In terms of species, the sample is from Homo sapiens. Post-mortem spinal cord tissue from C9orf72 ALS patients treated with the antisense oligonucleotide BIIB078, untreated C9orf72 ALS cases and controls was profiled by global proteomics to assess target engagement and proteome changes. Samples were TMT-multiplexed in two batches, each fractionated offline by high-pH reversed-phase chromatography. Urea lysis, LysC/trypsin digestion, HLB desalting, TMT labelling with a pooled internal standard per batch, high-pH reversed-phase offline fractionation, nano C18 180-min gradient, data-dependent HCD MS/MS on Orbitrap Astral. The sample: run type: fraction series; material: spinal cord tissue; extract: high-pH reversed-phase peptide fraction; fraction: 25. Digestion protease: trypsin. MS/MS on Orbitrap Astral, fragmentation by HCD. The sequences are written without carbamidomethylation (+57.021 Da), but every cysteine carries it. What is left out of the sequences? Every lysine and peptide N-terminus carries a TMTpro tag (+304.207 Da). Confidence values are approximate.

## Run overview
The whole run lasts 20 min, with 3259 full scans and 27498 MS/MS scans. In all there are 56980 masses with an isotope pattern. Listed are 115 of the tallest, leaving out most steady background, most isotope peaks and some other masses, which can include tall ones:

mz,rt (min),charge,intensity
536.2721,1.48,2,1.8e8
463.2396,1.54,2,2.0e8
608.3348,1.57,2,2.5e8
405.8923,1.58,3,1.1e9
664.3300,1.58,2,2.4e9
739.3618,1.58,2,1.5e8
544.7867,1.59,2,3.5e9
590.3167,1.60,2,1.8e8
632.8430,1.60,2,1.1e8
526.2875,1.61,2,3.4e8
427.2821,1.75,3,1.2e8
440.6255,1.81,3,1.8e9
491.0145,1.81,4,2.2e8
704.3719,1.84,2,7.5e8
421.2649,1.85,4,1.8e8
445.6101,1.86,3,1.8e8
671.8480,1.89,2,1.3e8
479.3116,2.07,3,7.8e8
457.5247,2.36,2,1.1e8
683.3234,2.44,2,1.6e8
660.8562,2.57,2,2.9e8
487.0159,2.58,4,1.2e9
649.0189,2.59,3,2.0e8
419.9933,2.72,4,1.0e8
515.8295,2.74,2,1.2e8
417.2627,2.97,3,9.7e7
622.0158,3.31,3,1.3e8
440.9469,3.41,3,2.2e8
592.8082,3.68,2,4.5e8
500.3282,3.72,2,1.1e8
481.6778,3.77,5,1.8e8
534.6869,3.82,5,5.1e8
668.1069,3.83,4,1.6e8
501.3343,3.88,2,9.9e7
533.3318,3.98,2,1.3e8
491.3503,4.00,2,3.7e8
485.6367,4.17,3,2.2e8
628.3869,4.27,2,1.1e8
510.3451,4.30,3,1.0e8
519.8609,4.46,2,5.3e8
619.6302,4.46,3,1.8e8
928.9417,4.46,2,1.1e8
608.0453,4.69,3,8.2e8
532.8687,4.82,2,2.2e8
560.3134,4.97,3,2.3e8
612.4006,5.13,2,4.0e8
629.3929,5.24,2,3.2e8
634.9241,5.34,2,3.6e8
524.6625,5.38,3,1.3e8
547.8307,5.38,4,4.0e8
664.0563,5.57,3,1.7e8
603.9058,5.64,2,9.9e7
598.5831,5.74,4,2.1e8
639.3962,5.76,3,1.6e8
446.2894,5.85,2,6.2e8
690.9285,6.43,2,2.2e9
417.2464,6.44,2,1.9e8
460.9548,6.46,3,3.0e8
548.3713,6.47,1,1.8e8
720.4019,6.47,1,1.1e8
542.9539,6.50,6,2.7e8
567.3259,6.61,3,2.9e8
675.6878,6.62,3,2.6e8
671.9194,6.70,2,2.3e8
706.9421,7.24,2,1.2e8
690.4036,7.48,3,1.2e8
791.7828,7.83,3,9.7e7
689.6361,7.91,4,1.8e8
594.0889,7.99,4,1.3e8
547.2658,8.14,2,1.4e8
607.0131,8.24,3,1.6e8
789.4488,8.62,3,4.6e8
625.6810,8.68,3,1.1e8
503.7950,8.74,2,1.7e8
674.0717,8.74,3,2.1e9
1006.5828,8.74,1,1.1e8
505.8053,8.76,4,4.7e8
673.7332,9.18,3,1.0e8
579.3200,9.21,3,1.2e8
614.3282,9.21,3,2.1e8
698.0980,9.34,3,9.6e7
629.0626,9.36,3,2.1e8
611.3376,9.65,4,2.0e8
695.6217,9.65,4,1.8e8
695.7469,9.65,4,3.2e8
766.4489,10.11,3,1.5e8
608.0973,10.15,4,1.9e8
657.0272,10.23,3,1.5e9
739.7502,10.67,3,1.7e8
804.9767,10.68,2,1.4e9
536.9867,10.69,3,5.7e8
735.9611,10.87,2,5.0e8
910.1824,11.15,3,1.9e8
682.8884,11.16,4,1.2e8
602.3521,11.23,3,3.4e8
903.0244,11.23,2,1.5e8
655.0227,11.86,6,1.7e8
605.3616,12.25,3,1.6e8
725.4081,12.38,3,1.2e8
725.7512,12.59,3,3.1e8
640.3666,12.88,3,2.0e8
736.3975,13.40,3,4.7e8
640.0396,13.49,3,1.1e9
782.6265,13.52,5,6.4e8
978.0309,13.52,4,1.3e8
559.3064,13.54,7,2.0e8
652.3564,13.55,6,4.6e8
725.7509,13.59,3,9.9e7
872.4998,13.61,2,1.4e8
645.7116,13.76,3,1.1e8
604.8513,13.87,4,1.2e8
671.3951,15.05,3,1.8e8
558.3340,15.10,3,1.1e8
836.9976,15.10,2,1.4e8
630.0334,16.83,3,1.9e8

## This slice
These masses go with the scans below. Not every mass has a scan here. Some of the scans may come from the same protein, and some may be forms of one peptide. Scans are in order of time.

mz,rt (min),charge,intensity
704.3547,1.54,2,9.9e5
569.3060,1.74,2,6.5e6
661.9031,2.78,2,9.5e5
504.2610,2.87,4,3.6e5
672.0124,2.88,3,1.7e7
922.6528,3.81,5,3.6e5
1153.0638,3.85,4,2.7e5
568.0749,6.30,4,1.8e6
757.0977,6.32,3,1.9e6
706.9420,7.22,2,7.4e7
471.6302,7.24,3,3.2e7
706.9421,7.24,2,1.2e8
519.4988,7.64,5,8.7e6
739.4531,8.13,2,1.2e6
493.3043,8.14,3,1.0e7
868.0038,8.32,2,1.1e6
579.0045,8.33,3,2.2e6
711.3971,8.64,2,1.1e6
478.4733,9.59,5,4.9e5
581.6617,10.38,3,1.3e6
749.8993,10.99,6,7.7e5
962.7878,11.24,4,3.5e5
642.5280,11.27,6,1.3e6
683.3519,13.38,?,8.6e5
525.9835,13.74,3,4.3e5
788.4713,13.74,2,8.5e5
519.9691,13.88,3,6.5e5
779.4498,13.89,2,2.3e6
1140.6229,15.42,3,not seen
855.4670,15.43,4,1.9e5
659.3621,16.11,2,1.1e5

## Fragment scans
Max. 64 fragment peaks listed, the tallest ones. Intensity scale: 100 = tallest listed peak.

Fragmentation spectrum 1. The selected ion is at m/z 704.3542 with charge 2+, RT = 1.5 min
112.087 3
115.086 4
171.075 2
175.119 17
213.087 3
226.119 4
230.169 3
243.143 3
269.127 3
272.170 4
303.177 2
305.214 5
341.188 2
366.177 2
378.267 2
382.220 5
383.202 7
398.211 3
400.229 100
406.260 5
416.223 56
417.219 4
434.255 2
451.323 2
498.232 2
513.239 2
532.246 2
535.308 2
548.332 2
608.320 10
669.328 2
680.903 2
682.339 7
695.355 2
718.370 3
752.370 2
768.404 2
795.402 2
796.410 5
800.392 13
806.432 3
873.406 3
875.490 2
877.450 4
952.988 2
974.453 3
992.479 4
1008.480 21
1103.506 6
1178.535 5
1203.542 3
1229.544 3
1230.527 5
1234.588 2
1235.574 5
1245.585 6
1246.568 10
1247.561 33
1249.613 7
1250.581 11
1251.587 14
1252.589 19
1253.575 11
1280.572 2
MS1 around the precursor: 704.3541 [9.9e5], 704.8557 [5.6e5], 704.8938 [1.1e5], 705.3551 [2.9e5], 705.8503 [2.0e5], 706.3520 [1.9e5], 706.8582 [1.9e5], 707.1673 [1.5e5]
Proposed sequence: TSDSTPDPQR [99%]
Protein: Nuclear pore complex protein Nup98-Nup96 (NUP98, P52948)
What each peak is: 175.119 y1 | 303.177 y2 | 400.229 y3 | 800.392 y7 | 406.260 b1 | 608.320 b3 | 695.355 b4 | 1008.480 b7 | 382.220 y3-H2O | 383.202 y3-NH3 | 498.232 y4-NH3 | 378.267 a1 | 112.087 imm. R-NH3 | 305.214 intact tag

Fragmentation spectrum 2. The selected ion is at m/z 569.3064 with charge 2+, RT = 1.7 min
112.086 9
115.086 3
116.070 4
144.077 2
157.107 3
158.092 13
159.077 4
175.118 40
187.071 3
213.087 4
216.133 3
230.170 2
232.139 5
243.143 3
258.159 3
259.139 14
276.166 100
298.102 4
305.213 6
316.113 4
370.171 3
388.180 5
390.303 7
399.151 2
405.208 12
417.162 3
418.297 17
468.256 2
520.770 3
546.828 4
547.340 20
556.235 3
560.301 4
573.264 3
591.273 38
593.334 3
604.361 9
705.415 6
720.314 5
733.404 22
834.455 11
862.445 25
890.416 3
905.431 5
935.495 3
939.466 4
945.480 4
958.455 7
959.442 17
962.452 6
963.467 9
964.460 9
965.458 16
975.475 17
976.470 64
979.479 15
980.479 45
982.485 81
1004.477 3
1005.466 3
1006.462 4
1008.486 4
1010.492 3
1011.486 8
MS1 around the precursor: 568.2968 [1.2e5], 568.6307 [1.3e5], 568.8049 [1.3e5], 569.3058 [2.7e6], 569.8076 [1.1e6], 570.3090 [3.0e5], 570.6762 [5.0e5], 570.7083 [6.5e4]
Proposed sequence: LEGEETR [99%]
Protein: Neurofilament medium polypeptide (NEFM, P07197) (or a close relative)
What each peak is: 175.118 y1 | 276.166 y2 | 405.208 y3 | 591.273 y5 | 720.314 y6 | 418.297 b1 | 547.340 b2 | 604.361 b3 | 733.404 b4 | 862.445 b5 | 157.107 y1-H2O | 158.092 y1-NH3 | 259.139 y2-NH3 | 388.180 y3-NH3 | 573.264 y5-H2O | 945.480 b6-H2O | 390.303 a1 | 834.455 a5 | 560.301 p-H2O²⁺ | 159.077 internal EG-CO | 187.071 internal EG | 298.102 internal EGE-H2O | 316.113 internal EGE | 417.162 internal GEET | 112.086 imm. R-NH3 | 305.213 intact tag

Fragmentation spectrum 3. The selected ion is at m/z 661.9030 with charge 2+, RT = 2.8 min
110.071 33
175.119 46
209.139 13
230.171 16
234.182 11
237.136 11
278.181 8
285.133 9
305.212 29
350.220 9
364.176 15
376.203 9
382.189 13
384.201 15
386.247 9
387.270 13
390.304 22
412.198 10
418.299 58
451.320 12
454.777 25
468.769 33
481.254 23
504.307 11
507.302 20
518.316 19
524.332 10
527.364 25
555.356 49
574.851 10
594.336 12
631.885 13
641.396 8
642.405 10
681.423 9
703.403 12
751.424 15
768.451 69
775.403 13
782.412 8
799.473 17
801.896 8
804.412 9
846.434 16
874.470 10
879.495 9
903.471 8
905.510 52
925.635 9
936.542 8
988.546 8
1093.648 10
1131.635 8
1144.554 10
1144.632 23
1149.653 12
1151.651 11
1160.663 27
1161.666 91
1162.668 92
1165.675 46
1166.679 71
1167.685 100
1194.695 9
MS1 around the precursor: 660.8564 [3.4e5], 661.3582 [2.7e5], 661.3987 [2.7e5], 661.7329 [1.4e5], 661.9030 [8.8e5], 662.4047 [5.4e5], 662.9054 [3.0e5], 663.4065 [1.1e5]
Proposed sequence: LHPFHVIR [98%]
Protein: Ribosomal protein uL16-like (RPL10L, Q96L21) (or a close relative)
What each peak is: 175.119 y1 | 387.270 y3 | 524.332 y4 | 768.451 y6 | 905.510 y7 | 418.299 b1 | 555.356 b2 | 799.473 b4 | 936.542 b5 | 468.769 b5²⁺ | 518.316 b6²⁺ | 574.851 b7²⁺ | 507.302 y4-NH3 | 751.424 y6-NH3 | 390.304 a1 | 527.364 a2 | 350.220 internal HVI | 382.189 internal HPF | 384.201 internal FHV | 481.254 internal PFHV | 594.336 internal PFHVI | 110.071 imm. H | 305.212 intact tag

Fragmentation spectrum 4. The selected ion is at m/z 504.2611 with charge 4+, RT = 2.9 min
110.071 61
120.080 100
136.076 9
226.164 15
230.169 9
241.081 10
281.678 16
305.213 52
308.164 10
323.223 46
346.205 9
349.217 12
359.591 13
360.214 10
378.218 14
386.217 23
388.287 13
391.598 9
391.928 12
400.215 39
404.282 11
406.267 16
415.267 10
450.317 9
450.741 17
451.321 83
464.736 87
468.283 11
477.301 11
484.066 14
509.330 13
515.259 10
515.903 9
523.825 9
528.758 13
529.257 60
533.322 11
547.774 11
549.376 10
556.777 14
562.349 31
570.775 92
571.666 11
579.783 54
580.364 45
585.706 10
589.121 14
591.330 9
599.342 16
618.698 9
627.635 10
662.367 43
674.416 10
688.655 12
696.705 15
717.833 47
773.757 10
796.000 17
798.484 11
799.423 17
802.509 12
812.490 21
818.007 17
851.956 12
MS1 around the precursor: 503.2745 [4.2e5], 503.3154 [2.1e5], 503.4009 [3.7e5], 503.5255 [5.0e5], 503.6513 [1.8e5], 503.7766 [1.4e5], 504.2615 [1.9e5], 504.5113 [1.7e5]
Proposed sequence: VEEHEETFEEK [99%]
Protein: Neurofilament medium polypeptide (NEFM, P07197)
What each peak is: 451.321 y1 | 226.164 y1²⁺ | 580.364 y2 | 404.282 b1 | 533.322 b2 | 662.367 b3 | 799.423 b4 | 400.215 b4²⁺ | 464.736 b5²⁺ | 529.257 b6²⁺ | 579.783 b7²⁺ | 717.833 b9²⁺ | 562.349 y2-H2O | 281.678 y2-H2O²⁺ | 346.205 y3-H2O²⁺ | 570.775 b7-H2O²⁺ | 110.071 imm. H | 120.080 imm. F | 305.213 intact tag

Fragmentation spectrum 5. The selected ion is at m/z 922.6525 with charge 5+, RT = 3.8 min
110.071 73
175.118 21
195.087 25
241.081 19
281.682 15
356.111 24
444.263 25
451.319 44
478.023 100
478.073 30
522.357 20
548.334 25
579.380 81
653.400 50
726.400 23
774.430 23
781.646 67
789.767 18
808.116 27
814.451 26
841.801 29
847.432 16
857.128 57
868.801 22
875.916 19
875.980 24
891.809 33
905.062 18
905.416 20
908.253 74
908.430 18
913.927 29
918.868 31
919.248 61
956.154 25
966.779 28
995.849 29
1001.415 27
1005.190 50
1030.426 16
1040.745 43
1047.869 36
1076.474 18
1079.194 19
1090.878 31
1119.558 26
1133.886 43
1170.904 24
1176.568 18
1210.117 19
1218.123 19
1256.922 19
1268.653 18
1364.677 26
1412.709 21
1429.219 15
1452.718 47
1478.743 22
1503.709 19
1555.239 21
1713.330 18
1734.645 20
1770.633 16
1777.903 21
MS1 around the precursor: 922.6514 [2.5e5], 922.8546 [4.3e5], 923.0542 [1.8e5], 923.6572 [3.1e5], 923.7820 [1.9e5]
Proposed sequence: ATAPEVKEEEGEKEEEEGQEEEEEEDEGAK [90%]
Protein: Neurofilament medium polypeptide (NEFM, P07197)
What each peak is: 451.319 y1 | 522.357 y2 | 579.380 y3 | 548.334 b3 | 774.430 b5 | 653.400 b7²⁺ | 857.128 b15³⁺ | 1047.869 b20³⁺ | 1090.878 b21³⁺ | 1133.886 b22³⁺ | 281.682 y3-NH3²⁺ | 919.248 p-NH3⁵⁺

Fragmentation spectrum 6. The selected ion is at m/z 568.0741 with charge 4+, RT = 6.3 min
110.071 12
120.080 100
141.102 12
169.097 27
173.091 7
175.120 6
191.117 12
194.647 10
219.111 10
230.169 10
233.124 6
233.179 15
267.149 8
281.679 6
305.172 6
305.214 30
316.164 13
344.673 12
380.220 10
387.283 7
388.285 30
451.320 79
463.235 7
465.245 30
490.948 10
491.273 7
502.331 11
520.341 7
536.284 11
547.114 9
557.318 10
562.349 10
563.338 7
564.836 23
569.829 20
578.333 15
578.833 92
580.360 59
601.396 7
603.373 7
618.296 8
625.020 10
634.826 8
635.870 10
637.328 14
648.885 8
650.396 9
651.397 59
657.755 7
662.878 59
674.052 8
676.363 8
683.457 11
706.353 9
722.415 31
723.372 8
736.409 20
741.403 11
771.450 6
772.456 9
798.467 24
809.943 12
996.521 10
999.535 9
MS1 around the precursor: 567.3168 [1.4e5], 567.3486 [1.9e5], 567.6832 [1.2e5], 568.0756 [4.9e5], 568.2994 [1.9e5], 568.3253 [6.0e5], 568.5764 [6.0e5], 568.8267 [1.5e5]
Proposed sequence: CATSKPAFFAEK [99%]
Protein: Annexin A1 (ANXA1, P04083)
What each peak is: 451.320 y1 | 580.360 y2 | 651.397 y3 | 798.467 y4 | 557.318 y7²⁺ | 465.245 b1 | 536.284 b2 | 637.328 b3 | 578.833 b5²⁺ | 662.878 b7²⁺ | 736.409 b8²⁺ | 809.943 b9²⁺ | 562.349 y2-H2O | 563.338 y2-NH3 | 281.679 y2-H2O²⁺ | 999.535 y6-NH3 | 706.353 b4-H2O | 569.829 b5-H2O²⁺ | 141.102 internal PA-CO | 169.097 internal PA | 173.091 internal AT | 191.117 internal AF-CO | 219.111 internal AF | 316.164 internal PAF | 463.235 internal PAFF | 502.331 internal SK-H2O | 520.341 internal SK | 601.396 internal KPA | 120.080 imm. F | 305.214 intact tag

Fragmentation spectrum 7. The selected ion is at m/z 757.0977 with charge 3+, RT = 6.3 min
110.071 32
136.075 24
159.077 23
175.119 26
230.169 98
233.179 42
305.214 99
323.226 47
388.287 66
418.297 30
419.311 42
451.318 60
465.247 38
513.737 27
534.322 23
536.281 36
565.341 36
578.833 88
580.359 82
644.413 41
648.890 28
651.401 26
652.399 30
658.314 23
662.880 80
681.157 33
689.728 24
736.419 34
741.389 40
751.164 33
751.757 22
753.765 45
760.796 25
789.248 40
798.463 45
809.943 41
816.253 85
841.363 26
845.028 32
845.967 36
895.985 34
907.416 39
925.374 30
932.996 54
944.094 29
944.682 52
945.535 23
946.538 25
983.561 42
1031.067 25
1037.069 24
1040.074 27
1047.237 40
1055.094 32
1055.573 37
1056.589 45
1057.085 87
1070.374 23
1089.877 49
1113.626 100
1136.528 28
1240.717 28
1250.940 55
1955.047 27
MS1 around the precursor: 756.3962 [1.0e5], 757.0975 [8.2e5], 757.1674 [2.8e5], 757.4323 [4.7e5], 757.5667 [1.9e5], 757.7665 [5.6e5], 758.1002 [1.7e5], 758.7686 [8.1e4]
Same neutral mass as scan 6, at another charge and at about the same time. Recurring here: that scan's b5²⁺, b7²⁺, b8²⁺, b9²⁺, y1, y2, y3 and y4.
Proposed sequence: CATSKPAFFAEK [99%]
Protein: Annexin A1 (ANXA1, P04083)
What each peak is: 451.318 y1 | 580.359 y2 | 651.401 y3 | 798.463 y4 | 945.535 y5 | 1113.626 y7 | 465.247 b1 | 536.281 b2 | 578.833 b5²⁺ | 662.880 b7²⁺ | 736.419 b8²⁺ | 809.943 b9²⁺ | 305.214 intact tag | 946.538 y5 13C

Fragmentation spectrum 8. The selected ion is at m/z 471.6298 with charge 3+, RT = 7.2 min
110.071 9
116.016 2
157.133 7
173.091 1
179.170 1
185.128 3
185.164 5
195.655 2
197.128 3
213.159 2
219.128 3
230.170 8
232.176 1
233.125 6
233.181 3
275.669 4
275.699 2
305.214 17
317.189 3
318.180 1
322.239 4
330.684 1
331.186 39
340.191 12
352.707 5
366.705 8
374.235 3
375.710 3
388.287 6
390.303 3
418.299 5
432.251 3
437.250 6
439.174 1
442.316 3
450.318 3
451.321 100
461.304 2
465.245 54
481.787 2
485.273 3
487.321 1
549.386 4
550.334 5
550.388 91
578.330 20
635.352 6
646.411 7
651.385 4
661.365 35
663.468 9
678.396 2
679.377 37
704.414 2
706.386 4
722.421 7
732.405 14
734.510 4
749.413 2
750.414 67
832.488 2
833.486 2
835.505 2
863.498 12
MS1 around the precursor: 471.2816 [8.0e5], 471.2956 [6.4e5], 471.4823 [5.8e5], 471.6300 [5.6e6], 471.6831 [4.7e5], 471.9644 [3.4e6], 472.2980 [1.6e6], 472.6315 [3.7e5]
Proposed sequence: CLTAIVK [99%]
Protein: Annexin A1 (ANXA1, P04083)
What each peak is: 451.321 y1 | 550.388 y2 | 275.699 y2²⁺ | 663.468 y3 | 734.510 y4 | 465.245 b1 | 578.330 b2 | 679.377 b3 | 750.414 b4 | 863.498 b5 | 661.365 b3-H2O | 732.405 b4-H2O | 437.250 a1 | 550.334 a2 | 651.385 a3 | 722.421 a4 | 835.505 a5 | 157.133 internal AI-CO | 173.091 internal TA | 185.128 internal AI | 185.164 internal IV-CO | 213.159 internal IV | 305.214 intact tag

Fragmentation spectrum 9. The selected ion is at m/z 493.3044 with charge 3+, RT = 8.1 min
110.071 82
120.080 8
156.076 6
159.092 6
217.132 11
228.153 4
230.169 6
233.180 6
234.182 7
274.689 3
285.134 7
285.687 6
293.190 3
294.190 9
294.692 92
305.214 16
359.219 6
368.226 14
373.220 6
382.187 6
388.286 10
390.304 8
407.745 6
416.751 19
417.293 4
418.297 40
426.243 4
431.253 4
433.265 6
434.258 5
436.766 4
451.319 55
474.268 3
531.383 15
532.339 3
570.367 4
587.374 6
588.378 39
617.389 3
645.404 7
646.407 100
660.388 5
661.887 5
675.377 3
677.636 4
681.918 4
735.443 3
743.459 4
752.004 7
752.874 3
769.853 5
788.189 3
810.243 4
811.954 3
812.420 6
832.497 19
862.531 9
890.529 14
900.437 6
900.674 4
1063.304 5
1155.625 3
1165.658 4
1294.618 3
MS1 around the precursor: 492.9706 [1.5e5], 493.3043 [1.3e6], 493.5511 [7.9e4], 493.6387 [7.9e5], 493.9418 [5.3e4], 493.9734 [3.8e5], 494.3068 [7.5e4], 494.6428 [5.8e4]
Proposed sequence: LIDPFHK [99%]
Protein: Large ribosomal subunit protein eL15 (RPL15, P61313)
What each peak is: 451.319 y1 | 588.378 y2 | 294.692 y2²⁺ | 735.443 y3 | 368.226 y3²⁺ | 832.497 y4 | 416.751 y4²⁺ | 474.268 y5²⁺ | 418.297 b1 | 531.383 b2 | 646.407 b3 | 743.459 b4 | 890.529 b5 | 570.367 y2-H2O | 390.304 a1 | 862.531 a5 | 285.134 internal FH | 382.187 internal PFH | 110.071 imm. H | 120.080 imm. F | 305.214 intact tag

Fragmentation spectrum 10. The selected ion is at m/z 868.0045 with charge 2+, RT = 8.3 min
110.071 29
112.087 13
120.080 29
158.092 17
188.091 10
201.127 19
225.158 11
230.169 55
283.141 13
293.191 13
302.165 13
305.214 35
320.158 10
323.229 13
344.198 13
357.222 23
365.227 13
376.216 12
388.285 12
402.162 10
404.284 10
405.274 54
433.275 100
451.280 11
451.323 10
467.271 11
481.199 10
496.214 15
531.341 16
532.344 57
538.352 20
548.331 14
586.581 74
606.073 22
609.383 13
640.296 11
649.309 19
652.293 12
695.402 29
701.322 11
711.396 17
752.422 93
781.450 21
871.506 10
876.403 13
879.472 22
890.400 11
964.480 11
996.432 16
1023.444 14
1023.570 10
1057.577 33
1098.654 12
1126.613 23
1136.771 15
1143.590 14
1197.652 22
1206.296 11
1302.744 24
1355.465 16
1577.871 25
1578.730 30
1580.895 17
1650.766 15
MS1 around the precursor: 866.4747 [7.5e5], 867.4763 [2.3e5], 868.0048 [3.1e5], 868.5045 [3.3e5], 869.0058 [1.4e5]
Proposed sequence: QVYGLNFASK [99%]
Protein: Ena/VASP-like protein (EVL, Q9UI08)
What each peak is: 451.323 y1 | 538.352 y2 | 609.383 y3 | 1302.744 y9 | 433.275 b1 | 532.344 b2 | 695.402 b3 | 752.422 b4 | 1126.613 b7 | 1197.652 b8 | 1023.570 y7-NH3 | 405.274 a1 | 320.158 internal VYG | 120.080 imm. F | 305.214 intact tag

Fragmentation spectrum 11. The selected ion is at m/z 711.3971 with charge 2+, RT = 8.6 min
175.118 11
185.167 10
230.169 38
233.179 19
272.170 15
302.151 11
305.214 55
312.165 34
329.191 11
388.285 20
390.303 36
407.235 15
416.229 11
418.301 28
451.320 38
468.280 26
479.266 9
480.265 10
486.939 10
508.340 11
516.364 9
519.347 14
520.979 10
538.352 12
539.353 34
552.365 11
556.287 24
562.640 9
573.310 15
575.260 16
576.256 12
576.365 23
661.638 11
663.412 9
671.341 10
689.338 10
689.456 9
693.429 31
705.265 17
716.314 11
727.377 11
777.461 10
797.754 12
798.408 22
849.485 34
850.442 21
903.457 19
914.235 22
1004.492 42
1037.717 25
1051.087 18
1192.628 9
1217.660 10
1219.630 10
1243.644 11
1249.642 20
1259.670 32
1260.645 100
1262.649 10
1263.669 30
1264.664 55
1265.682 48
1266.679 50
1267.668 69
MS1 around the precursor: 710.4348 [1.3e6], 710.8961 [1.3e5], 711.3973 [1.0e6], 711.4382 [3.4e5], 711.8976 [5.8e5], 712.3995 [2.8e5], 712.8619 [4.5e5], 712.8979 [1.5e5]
Proposed sequence: ITGLCPFGPR [99%]
Protein: E3 ubiquitin-protein ligase TRIM56 (TRIM56, Q9BRZ2)
What each peak is: 175.118 y1 | 272.170 y2 | 329.191 y3 | 573.310 y5 | 903.457 y8 | 1004.492 y9 | 418.301 b1 | 519.347 b2 | 576.365 b3 | 689.456 b4 | 849.485 b5 | 312.165 y3-NH3 | 556.287 y5-NH3 | 716.314 y6-NH3 | 390.303 a1 | 302.151 internal PFG | 305.214 intact tag

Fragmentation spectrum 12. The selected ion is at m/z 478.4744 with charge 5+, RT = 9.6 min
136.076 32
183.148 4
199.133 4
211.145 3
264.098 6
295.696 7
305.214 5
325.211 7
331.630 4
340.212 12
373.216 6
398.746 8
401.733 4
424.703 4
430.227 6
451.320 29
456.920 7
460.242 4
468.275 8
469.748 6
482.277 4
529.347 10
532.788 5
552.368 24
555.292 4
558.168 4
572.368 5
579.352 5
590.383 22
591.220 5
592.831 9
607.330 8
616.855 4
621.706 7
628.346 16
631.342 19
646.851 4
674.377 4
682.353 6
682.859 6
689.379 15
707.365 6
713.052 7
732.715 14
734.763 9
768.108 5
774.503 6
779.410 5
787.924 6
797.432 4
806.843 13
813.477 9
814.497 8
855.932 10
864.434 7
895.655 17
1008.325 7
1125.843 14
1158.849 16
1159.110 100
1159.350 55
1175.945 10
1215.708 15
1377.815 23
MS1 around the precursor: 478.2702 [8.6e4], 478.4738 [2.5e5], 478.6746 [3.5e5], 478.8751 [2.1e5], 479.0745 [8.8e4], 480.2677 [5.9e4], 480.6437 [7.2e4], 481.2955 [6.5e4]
Proposed sequence: AITIASQTNCPLYVTK [90%]
Protein: Dihydropyrimidinase-related protein 3 (DPYSL3, Q14195)
What each peak is: 451.320 y1 | 552.368 y2 | 814.497 y4 | 592.831 y7²⁺ | 590.383 b3 | 774.503 b5 | 398.746 y4-H2O²⁺ | 572.368 b3-H2O | 136.076 imm. Y | 305.214 intact tag

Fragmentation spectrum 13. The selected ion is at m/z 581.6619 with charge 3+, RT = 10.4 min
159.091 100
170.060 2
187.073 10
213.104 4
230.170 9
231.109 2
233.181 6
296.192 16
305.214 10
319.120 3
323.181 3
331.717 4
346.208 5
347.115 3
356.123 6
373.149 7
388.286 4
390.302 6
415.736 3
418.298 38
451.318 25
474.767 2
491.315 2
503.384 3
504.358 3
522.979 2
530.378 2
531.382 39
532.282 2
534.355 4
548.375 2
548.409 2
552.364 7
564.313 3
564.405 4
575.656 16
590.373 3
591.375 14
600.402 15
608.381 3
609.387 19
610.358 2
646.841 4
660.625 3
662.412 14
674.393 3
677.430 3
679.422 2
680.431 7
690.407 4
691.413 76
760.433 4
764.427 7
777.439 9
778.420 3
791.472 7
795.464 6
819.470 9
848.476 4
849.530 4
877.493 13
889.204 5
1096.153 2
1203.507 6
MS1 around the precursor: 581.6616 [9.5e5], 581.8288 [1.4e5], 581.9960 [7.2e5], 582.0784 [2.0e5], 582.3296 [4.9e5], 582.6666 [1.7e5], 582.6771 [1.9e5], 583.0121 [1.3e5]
Proposed sequence: LLCWADAGTK [99%]
Protein: Nidogen-2 (NID2, Q14112)
What each peak is: 451.318 y1 | 552.364 y2 | 609.387 y3 | 680.431 y4 | 795.464 y5 | 418.298 b1 | 531.382 b2 | 691.413 b3 | 877.493 b4 | 534.355 y2-H2O | 591.375 y3-H2O | 296.192 y3-H2O²⁺ | 662.412 y4-H2O | 331.717 y4-H2O²⁺ | 777.439 y5-H2O | 778.420 y5-NH3 | 848.476 y6-H2O | 390.302 a1 | 503.384 a2 | 575.656 p-H2O³⁺ | 319.120 internal CW-CO | 347.115 internal CW | 373.149 internal WAD | 159.091 imm. W | 305.214 intact tag

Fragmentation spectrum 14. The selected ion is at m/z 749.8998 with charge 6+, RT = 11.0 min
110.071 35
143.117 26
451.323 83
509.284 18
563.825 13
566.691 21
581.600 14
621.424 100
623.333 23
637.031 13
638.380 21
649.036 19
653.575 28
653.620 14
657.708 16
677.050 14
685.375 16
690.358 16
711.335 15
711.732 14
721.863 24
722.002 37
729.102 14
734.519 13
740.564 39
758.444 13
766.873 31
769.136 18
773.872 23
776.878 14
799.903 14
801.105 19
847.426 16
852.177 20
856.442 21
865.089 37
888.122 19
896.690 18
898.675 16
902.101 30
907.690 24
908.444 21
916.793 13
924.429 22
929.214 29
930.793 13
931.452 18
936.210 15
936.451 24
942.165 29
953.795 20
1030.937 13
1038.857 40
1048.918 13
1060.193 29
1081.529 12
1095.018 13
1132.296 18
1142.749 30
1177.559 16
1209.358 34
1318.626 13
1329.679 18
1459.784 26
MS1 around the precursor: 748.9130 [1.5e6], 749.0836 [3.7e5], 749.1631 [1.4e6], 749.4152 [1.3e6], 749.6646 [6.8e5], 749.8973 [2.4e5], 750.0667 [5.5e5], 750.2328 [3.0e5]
Proposed sequence: SFVHLEPMSHELPCGHTQTVQAHYILNGGTLLGLK picked at isotope +1 [55%]
Protein: Alpha-2-macroglobulin (A2M, P01023), if the peptide is right
What each peak is: 451.323 y1 | 621.424 y3 | 734.519 y4 | 638.380 b3 | 509.284 b6²⁺ | 623.333 b8²⁺ | 799.903 b11²⁺ | 856.442 b12²⁺ | 847.426 b12-H2O²⁺ | 110.071 imm. H

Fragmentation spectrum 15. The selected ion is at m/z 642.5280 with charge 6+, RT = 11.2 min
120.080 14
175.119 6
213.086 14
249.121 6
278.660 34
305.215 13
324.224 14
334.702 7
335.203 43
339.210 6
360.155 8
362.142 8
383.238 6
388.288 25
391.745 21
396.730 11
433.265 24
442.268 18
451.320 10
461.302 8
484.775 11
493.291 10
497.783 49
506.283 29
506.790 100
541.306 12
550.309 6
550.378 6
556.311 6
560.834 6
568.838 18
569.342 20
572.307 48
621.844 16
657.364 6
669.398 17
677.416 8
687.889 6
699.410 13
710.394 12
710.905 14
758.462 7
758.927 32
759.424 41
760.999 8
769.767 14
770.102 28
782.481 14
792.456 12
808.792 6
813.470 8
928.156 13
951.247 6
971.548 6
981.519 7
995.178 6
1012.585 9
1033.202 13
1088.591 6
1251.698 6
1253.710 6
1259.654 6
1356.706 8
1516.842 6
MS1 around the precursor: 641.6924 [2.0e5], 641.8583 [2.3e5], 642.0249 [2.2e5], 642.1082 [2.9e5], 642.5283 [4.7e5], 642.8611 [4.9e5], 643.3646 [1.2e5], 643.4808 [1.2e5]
Proposed sequence: HNLITEMVALNPDFKPPADYKPPATR picked at isotope +2 [99%]
Protein: Splicing factor 1 (SF1, Q15637)
What each peak is: 175.119 y1 | 541.306 y5 | 568.838 y7²⁺ | 1251.698 y8 | 710.394 y10²⁺ | 1516.842 y11 | 758.927 y11²⁺ | 506.283 y11³⁺ | 699.410 y13³⁺ | 770.102 y15³⁺ | 442.268 b1 | 556.311 b2 | 278.660 b2²⁺ | 669.398 b3 | 335.203 b3²⁺ | 782.481 b4 | 391.745 b4²⁺ | 1012.585 b6 | 506.790 b6²⁺ | 572.307 b7²⁺ | 621.844 b8²⁺ | 657.364 b9²⁺ | 383.238 b4-NH3²⁺ | 433.265 b5-H2O²⁺ | 497.783 b6-H2O²⁺ | 213.086 internal PD | 360.155 internal EMV | 792.456 internal PDFK | 120.080 imm. F | 305.215 intact tag | 569.342 y7²⁺ 13C | 759.424 y11²⁺ 13C

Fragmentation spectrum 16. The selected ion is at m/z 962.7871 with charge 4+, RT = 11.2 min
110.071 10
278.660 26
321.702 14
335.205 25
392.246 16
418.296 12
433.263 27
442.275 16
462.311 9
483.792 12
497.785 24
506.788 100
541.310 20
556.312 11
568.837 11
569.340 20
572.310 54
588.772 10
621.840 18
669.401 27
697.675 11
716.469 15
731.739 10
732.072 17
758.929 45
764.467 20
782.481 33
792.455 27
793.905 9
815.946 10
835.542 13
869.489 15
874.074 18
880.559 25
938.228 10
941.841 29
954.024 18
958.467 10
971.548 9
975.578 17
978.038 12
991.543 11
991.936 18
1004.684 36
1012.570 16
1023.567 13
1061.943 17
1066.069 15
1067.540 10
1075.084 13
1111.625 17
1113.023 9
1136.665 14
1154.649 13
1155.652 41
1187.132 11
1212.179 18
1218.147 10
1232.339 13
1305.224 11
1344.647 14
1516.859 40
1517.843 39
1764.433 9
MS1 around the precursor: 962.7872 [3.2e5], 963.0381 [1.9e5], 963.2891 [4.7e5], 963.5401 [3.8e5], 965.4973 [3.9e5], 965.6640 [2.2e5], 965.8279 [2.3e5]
Proposed sequence: HNLITEMVALNPDFKPPADYKPPATR [90%]
Protein: Splicing factor 1 (SF1, Q15637)
What each peak is: 541.310 y5 | 1136.665 y7 | 568.837 y7²⁺ | 1516.859 y11 | 758.929 y11²⁺ | 1154.649 y15²⁺ | 869.489 y18³⁺ | 442.275 b1 | 556.312 b2 | 278.660 b2²⁺ | 669.401 b3 | 335.205 b3²⁺ | 782.481 b4 | 1012.570 b6 | 506.788 b6²⁺ | 572.310 b7²⁺ | 621.840 b8²⁺ | 764.467 b4-H2O | 433.263 b5-H2O²⁺ | 497.785 b6-H2O²⁺ | 792.455 internal PDFK | 110.071 imm. H

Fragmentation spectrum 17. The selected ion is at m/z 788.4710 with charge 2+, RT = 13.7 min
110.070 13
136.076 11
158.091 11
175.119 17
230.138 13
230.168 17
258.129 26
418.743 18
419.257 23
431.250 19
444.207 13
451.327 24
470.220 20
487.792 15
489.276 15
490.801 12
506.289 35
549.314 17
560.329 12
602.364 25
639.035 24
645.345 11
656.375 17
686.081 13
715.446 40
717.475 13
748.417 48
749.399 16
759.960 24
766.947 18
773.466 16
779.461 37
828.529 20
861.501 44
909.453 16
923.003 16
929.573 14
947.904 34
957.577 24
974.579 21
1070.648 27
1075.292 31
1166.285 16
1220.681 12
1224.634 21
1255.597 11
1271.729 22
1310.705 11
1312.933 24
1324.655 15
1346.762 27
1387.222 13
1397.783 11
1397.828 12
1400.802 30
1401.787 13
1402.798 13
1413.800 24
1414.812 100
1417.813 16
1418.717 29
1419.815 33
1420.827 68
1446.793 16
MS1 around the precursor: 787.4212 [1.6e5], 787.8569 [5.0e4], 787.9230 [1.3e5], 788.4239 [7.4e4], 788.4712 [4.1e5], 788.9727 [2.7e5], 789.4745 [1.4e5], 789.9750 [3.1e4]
Proposed sequence: NSLEILLGSIGR [99%]
Protein: COMM domain-containing protein 3 (COMMD3, Q9UBI1)
What each peak is: 175.119 y1 | 489.276 y5 | 602.364 y6 | 715.446 y7 | 828.529 y8 | 957.577 y9 | 1070.648 y10 | 419.257 b1 | 506.289 b2 | 748.417 b4 | 861.501 b5 | 974.579 b6 | 158.091 y1-NH3 | 779.461 p-H2O²⁺

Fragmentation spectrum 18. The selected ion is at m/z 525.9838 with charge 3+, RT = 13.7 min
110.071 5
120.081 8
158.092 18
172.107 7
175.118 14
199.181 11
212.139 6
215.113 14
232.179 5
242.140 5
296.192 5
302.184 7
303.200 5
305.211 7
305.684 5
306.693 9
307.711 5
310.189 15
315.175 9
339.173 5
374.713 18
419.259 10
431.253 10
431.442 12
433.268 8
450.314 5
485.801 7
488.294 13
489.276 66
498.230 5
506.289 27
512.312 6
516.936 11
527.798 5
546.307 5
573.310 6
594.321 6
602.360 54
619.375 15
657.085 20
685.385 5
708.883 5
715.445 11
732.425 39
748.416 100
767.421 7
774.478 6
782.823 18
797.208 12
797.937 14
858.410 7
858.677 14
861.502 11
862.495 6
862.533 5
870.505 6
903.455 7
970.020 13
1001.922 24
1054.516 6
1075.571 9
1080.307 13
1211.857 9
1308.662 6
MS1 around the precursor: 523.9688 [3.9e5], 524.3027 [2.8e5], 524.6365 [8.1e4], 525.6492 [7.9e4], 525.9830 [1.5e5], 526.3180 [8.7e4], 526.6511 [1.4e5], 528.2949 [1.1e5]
The same neutral mass as scan 17, in a different charge state and at about the same time. The peaks in common include that scan's b1, b2, b4, b5, y1, y5, y6 and y7.
Proposed sequence: NSLEILLGSIGR [99%]
Protein: COMM domain-containing protein 3 (COMMD3, Q9UBI1)
What each peak is: 175.118 y1 | 489.276 y5 | 602.360 y6 | 715.445 y7 | 419.259 b1 | 506.289 b2 | 619.375 b3 | 748.416 b4 | 861.502 b5 | 158.092 y1-NH3 | 215.113 y2-NH3 | 305.211 intact tag

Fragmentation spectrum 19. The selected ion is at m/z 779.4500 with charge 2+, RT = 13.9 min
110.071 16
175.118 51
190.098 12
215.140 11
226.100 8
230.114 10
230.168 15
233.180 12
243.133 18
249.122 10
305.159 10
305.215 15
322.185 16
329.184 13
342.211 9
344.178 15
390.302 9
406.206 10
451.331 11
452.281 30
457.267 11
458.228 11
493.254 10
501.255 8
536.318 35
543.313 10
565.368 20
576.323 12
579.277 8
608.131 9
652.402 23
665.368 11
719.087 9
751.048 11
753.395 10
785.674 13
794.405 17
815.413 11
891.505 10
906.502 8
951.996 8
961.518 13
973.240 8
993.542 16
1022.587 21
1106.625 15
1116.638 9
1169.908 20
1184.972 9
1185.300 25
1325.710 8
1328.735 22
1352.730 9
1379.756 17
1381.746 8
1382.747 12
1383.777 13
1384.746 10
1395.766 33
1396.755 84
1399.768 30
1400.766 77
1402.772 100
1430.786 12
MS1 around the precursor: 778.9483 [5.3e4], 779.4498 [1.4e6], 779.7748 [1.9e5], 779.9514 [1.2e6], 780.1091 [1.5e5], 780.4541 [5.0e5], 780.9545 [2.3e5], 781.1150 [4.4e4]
Proposed sequence: FLSQLEITFR [99%]
Protein: ATP-binding cassette sub-family E member 1 (ABCE1, P61221)
What each peak is: 175.118 y1 | 322.185 y2 | 536.318 y4 | 665.368 y5 | 906.502 y7 | 993.542 y8 | 1106.625 y9 | 452.281 b1 | 565.368 b2 | 652.402 b3 | 1022.587 b6 | 1383.777 b9 | 305.159 y2-NH3 | 406.206 y3-NH3 | 329.184 internal LSQ | 457.267 internal LEIT | 305.215 intact tag

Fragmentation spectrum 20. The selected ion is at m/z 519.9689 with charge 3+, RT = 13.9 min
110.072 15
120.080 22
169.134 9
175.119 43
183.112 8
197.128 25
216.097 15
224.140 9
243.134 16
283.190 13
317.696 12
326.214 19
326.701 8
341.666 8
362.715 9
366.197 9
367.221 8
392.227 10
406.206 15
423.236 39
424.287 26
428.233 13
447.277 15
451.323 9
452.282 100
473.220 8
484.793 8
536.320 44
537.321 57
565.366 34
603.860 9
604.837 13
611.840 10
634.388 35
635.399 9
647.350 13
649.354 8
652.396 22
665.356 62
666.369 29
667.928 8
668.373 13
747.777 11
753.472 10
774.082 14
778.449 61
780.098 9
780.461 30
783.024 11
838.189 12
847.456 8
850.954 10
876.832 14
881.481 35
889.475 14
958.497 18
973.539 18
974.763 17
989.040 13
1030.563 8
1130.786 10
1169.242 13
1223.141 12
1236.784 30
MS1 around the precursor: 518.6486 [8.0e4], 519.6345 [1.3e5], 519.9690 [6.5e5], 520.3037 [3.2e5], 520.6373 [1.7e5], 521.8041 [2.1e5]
Same neutral mass as scan 19, at another charge and at about the same time. Shared peaks include scan 19's b1, b2, b3, y1, y4 and y5.
Proposed sequence: FLSQLEITFR [99%]
Protein: ATP-binding cassette sub-family E member 1 (ABCE1, P61221)
What each peak is: 175.119 y1 | 423.236 y3 | 536.320 y4 | 665.356 y5 | 778.449 y6 | 452.282 b1 | 565.366 b2 | 652.396 b3 | 780.461 b4 | 406.206 y3-NH3 | 647.350 y5-H2O | 889.475 y7-NH3 | 634.388 b3-H2O | 424.287 a1 | 216.097 internal SQ | 243.134 internal LE | 120.080 imm. F

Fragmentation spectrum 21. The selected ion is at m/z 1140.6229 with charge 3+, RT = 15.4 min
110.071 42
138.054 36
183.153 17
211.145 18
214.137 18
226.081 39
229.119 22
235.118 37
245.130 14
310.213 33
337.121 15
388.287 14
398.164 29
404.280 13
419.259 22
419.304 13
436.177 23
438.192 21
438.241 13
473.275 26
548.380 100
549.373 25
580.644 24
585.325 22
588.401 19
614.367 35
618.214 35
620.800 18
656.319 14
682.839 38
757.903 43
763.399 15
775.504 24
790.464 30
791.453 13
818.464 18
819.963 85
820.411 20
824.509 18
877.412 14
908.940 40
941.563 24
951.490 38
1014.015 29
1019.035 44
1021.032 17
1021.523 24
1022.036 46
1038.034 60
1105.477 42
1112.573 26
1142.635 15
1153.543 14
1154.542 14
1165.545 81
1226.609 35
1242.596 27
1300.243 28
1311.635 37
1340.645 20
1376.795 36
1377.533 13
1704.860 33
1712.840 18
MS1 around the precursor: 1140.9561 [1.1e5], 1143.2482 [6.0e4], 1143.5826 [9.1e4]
Proposed sequence: VVSMDENFHPLNELIPLVYIQDPK picked at isotope +1 [50%]
Protein: Alpha-2-macroglobulin (A2M, P01023), if the peptide is right
What each peak is: 548.380 y2 | 791.453 y4 | 1376.795 y9 | 404.280 b1 | 1226.609 b8 | 908.940 b13²⁺ | 1022.036 b15²⁺ | 110.071 imm. H

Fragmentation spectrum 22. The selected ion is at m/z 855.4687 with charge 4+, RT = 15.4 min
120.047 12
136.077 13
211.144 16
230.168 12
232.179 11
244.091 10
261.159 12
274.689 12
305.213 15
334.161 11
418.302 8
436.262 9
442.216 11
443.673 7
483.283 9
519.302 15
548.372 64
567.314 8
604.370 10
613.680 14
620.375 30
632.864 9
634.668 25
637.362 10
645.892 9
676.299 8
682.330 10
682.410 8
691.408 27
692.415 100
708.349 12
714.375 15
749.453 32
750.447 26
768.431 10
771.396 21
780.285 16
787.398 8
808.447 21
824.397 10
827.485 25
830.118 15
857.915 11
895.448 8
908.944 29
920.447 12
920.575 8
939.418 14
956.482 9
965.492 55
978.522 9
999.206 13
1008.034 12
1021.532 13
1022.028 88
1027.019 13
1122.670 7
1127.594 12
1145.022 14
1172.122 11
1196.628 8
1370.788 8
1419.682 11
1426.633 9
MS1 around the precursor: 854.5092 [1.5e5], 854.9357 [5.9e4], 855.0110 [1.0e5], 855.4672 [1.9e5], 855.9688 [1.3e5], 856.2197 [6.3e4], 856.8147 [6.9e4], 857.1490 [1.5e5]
Proposed sequence: VVSMDENFHPLNELIPLVYIQDPK [90%]
Protein: Alpha-2-macroglobulin (A2M, P01023)
What each peak is: 548.372 y2 | 274.689 y2²⁺ | 965.492 b6 | 682.330 b9²⁺ | 787.398 b11²⁺ | 908.944 b13²⁺ | 1022.028 b15²⁺ | 956.482 b14-H2O²⁺ | 567.314 internal PLNEL | 136.077 imm. Y | 305.213 intact tag

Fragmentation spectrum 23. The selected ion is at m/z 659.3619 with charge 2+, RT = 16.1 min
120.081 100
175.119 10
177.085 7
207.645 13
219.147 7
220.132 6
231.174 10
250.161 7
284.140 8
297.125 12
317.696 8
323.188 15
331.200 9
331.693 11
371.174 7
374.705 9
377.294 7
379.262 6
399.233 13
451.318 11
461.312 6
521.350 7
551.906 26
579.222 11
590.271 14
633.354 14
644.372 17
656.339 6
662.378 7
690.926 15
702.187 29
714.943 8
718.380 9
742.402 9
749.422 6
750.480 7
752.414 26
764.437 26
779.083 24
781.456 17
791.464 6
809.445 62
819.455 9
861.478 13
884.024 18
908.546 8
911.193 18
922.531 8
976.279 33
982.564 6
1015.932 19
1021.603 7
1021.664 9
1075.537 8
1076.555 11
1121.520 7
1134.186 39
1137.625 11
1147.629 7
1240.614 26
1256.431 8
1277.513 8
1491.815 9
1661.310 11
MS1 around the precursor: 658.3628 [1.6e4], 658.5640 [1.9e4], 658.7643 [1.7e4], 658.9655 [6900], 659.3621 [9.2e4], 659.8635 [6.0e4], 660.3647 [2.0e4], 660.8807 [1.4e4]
Proposed sequence: GVNSFLVFM [98%]
Protein: Dihydropyrimidinase-related protein 4 (DPYSL4, O14531)
What each peak is: 297.125 y2 | 656.339 y5 | 662.378 b4 | 809.445 b5 | 922.531 b6 | 1021.603 b7 | 644.372 b4-H2O | 781.456 a5 | 120.081 imm. F

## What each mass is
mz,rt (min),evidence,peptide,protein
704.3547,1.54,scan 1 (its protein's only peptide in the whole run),TSDSTPDPQR,NUP98 (rests on one peptide)
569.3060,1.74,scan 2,LEGEETR,NEFM (or a close relative)
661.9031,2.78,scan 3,LHPFHVIR,RPL10L (or a close relative)
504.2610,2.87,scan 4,VEEHEETFEEK,NEFM
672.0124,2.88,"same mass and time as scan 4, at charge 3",VEEHEETFEEK,NEFM
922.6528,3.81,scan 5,ATAPEVKEEEGEKEEEEGQEEEEEEDEGAK,NEFM
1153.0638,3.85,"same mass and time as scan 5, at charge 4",ATAPEVKEEEGEKEEEEGQEEEEEEDEGAK,NEFM
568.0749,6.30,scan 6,CATSKPAFFAEK,ANXA1
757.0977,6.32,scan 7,CATSKPAFFAEK,ANXA1
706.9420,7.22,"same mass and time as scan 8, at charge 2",CLTAIVK,ANXA1
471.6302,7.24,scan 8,CLTAIVK,ANXA1
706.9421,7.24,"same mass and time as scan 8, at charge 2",CLTAIVK,ANXA1
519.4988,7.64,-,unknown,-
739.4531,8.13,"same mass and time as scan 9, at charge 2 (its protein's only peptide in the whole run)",LIDPFHK,RPL15 (rests on one peptide)
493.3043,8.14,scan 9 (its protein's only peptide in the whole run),LIDPFHK,RPL15 (rests on one peptide)
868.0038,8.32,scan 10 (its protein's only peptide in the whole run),QVYGLNFASK,EVL (rests on one peptide)
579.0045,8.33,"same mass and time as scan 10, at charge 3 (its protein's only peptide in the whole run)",QVYGLNFASK,EVL (rests on one peptide)
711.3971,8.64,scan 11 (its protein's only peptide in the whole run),ITGLCPFGPR,TRIM56 (rests on one peptide)
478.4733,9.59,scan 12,AITIASQTNCPLYVTK,DPYSL3
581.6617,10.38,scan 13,LLCWADAGTK,NID2
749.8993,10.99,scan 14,SFVHLEPMSHELPCGHTQTVQAHYILNGGTLLGLK picked at isotope +1 (uncertain),"A2M, if the peptide is right"
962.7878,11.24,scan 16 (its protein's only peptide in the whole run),HNLITEMVALNPDFKPPADYKPPATR,SF1 (rests on one peptide)
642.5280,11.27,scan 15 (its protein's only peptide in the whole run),HNLITEMVALNPDFKPPADYKPPATR picked at isotope +2,SF1 (rests on one peptide)
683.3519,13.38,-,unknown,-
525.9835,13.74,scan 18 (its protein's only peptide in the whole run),NSLEILLGSIGR,COMMD3 (rests on one peptide)
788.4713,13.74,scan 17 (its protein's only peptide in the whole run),NSLEILLGSIGR,COMMD3 (rests on one peptide)
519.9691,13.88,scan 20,FLSQLEITFR,ABCE1
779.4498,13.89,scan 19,FLSQLEITFR,ABCE1
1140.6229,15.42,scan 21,VVSMDENFHPLNELIPLVYIQDPK picked at isotope +1 (uncertain),"A2M, if the peptide is right"
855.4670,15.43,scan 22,VVSMDENFHPLNELIPLVYIQDPK,A2M
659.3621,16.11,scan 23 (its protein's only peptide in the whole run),GVNSFLVFM,DPYSL4 (rests on one peptide)

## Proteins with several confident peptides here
- Scans 2, 4 and 5: 3 peptides of Neurofilament medium polypeptide (NEFM, P07197). These scans cover residues 405-411, 515-544 and 883-893 of its 916 residues. 1 of the peptides could also come from a close relative.
- Scans 6, 7 and 8: 2 peptides of Annexin A1 (ANXA1, P04083). These scans cover residues 263-281 of its 346 residues.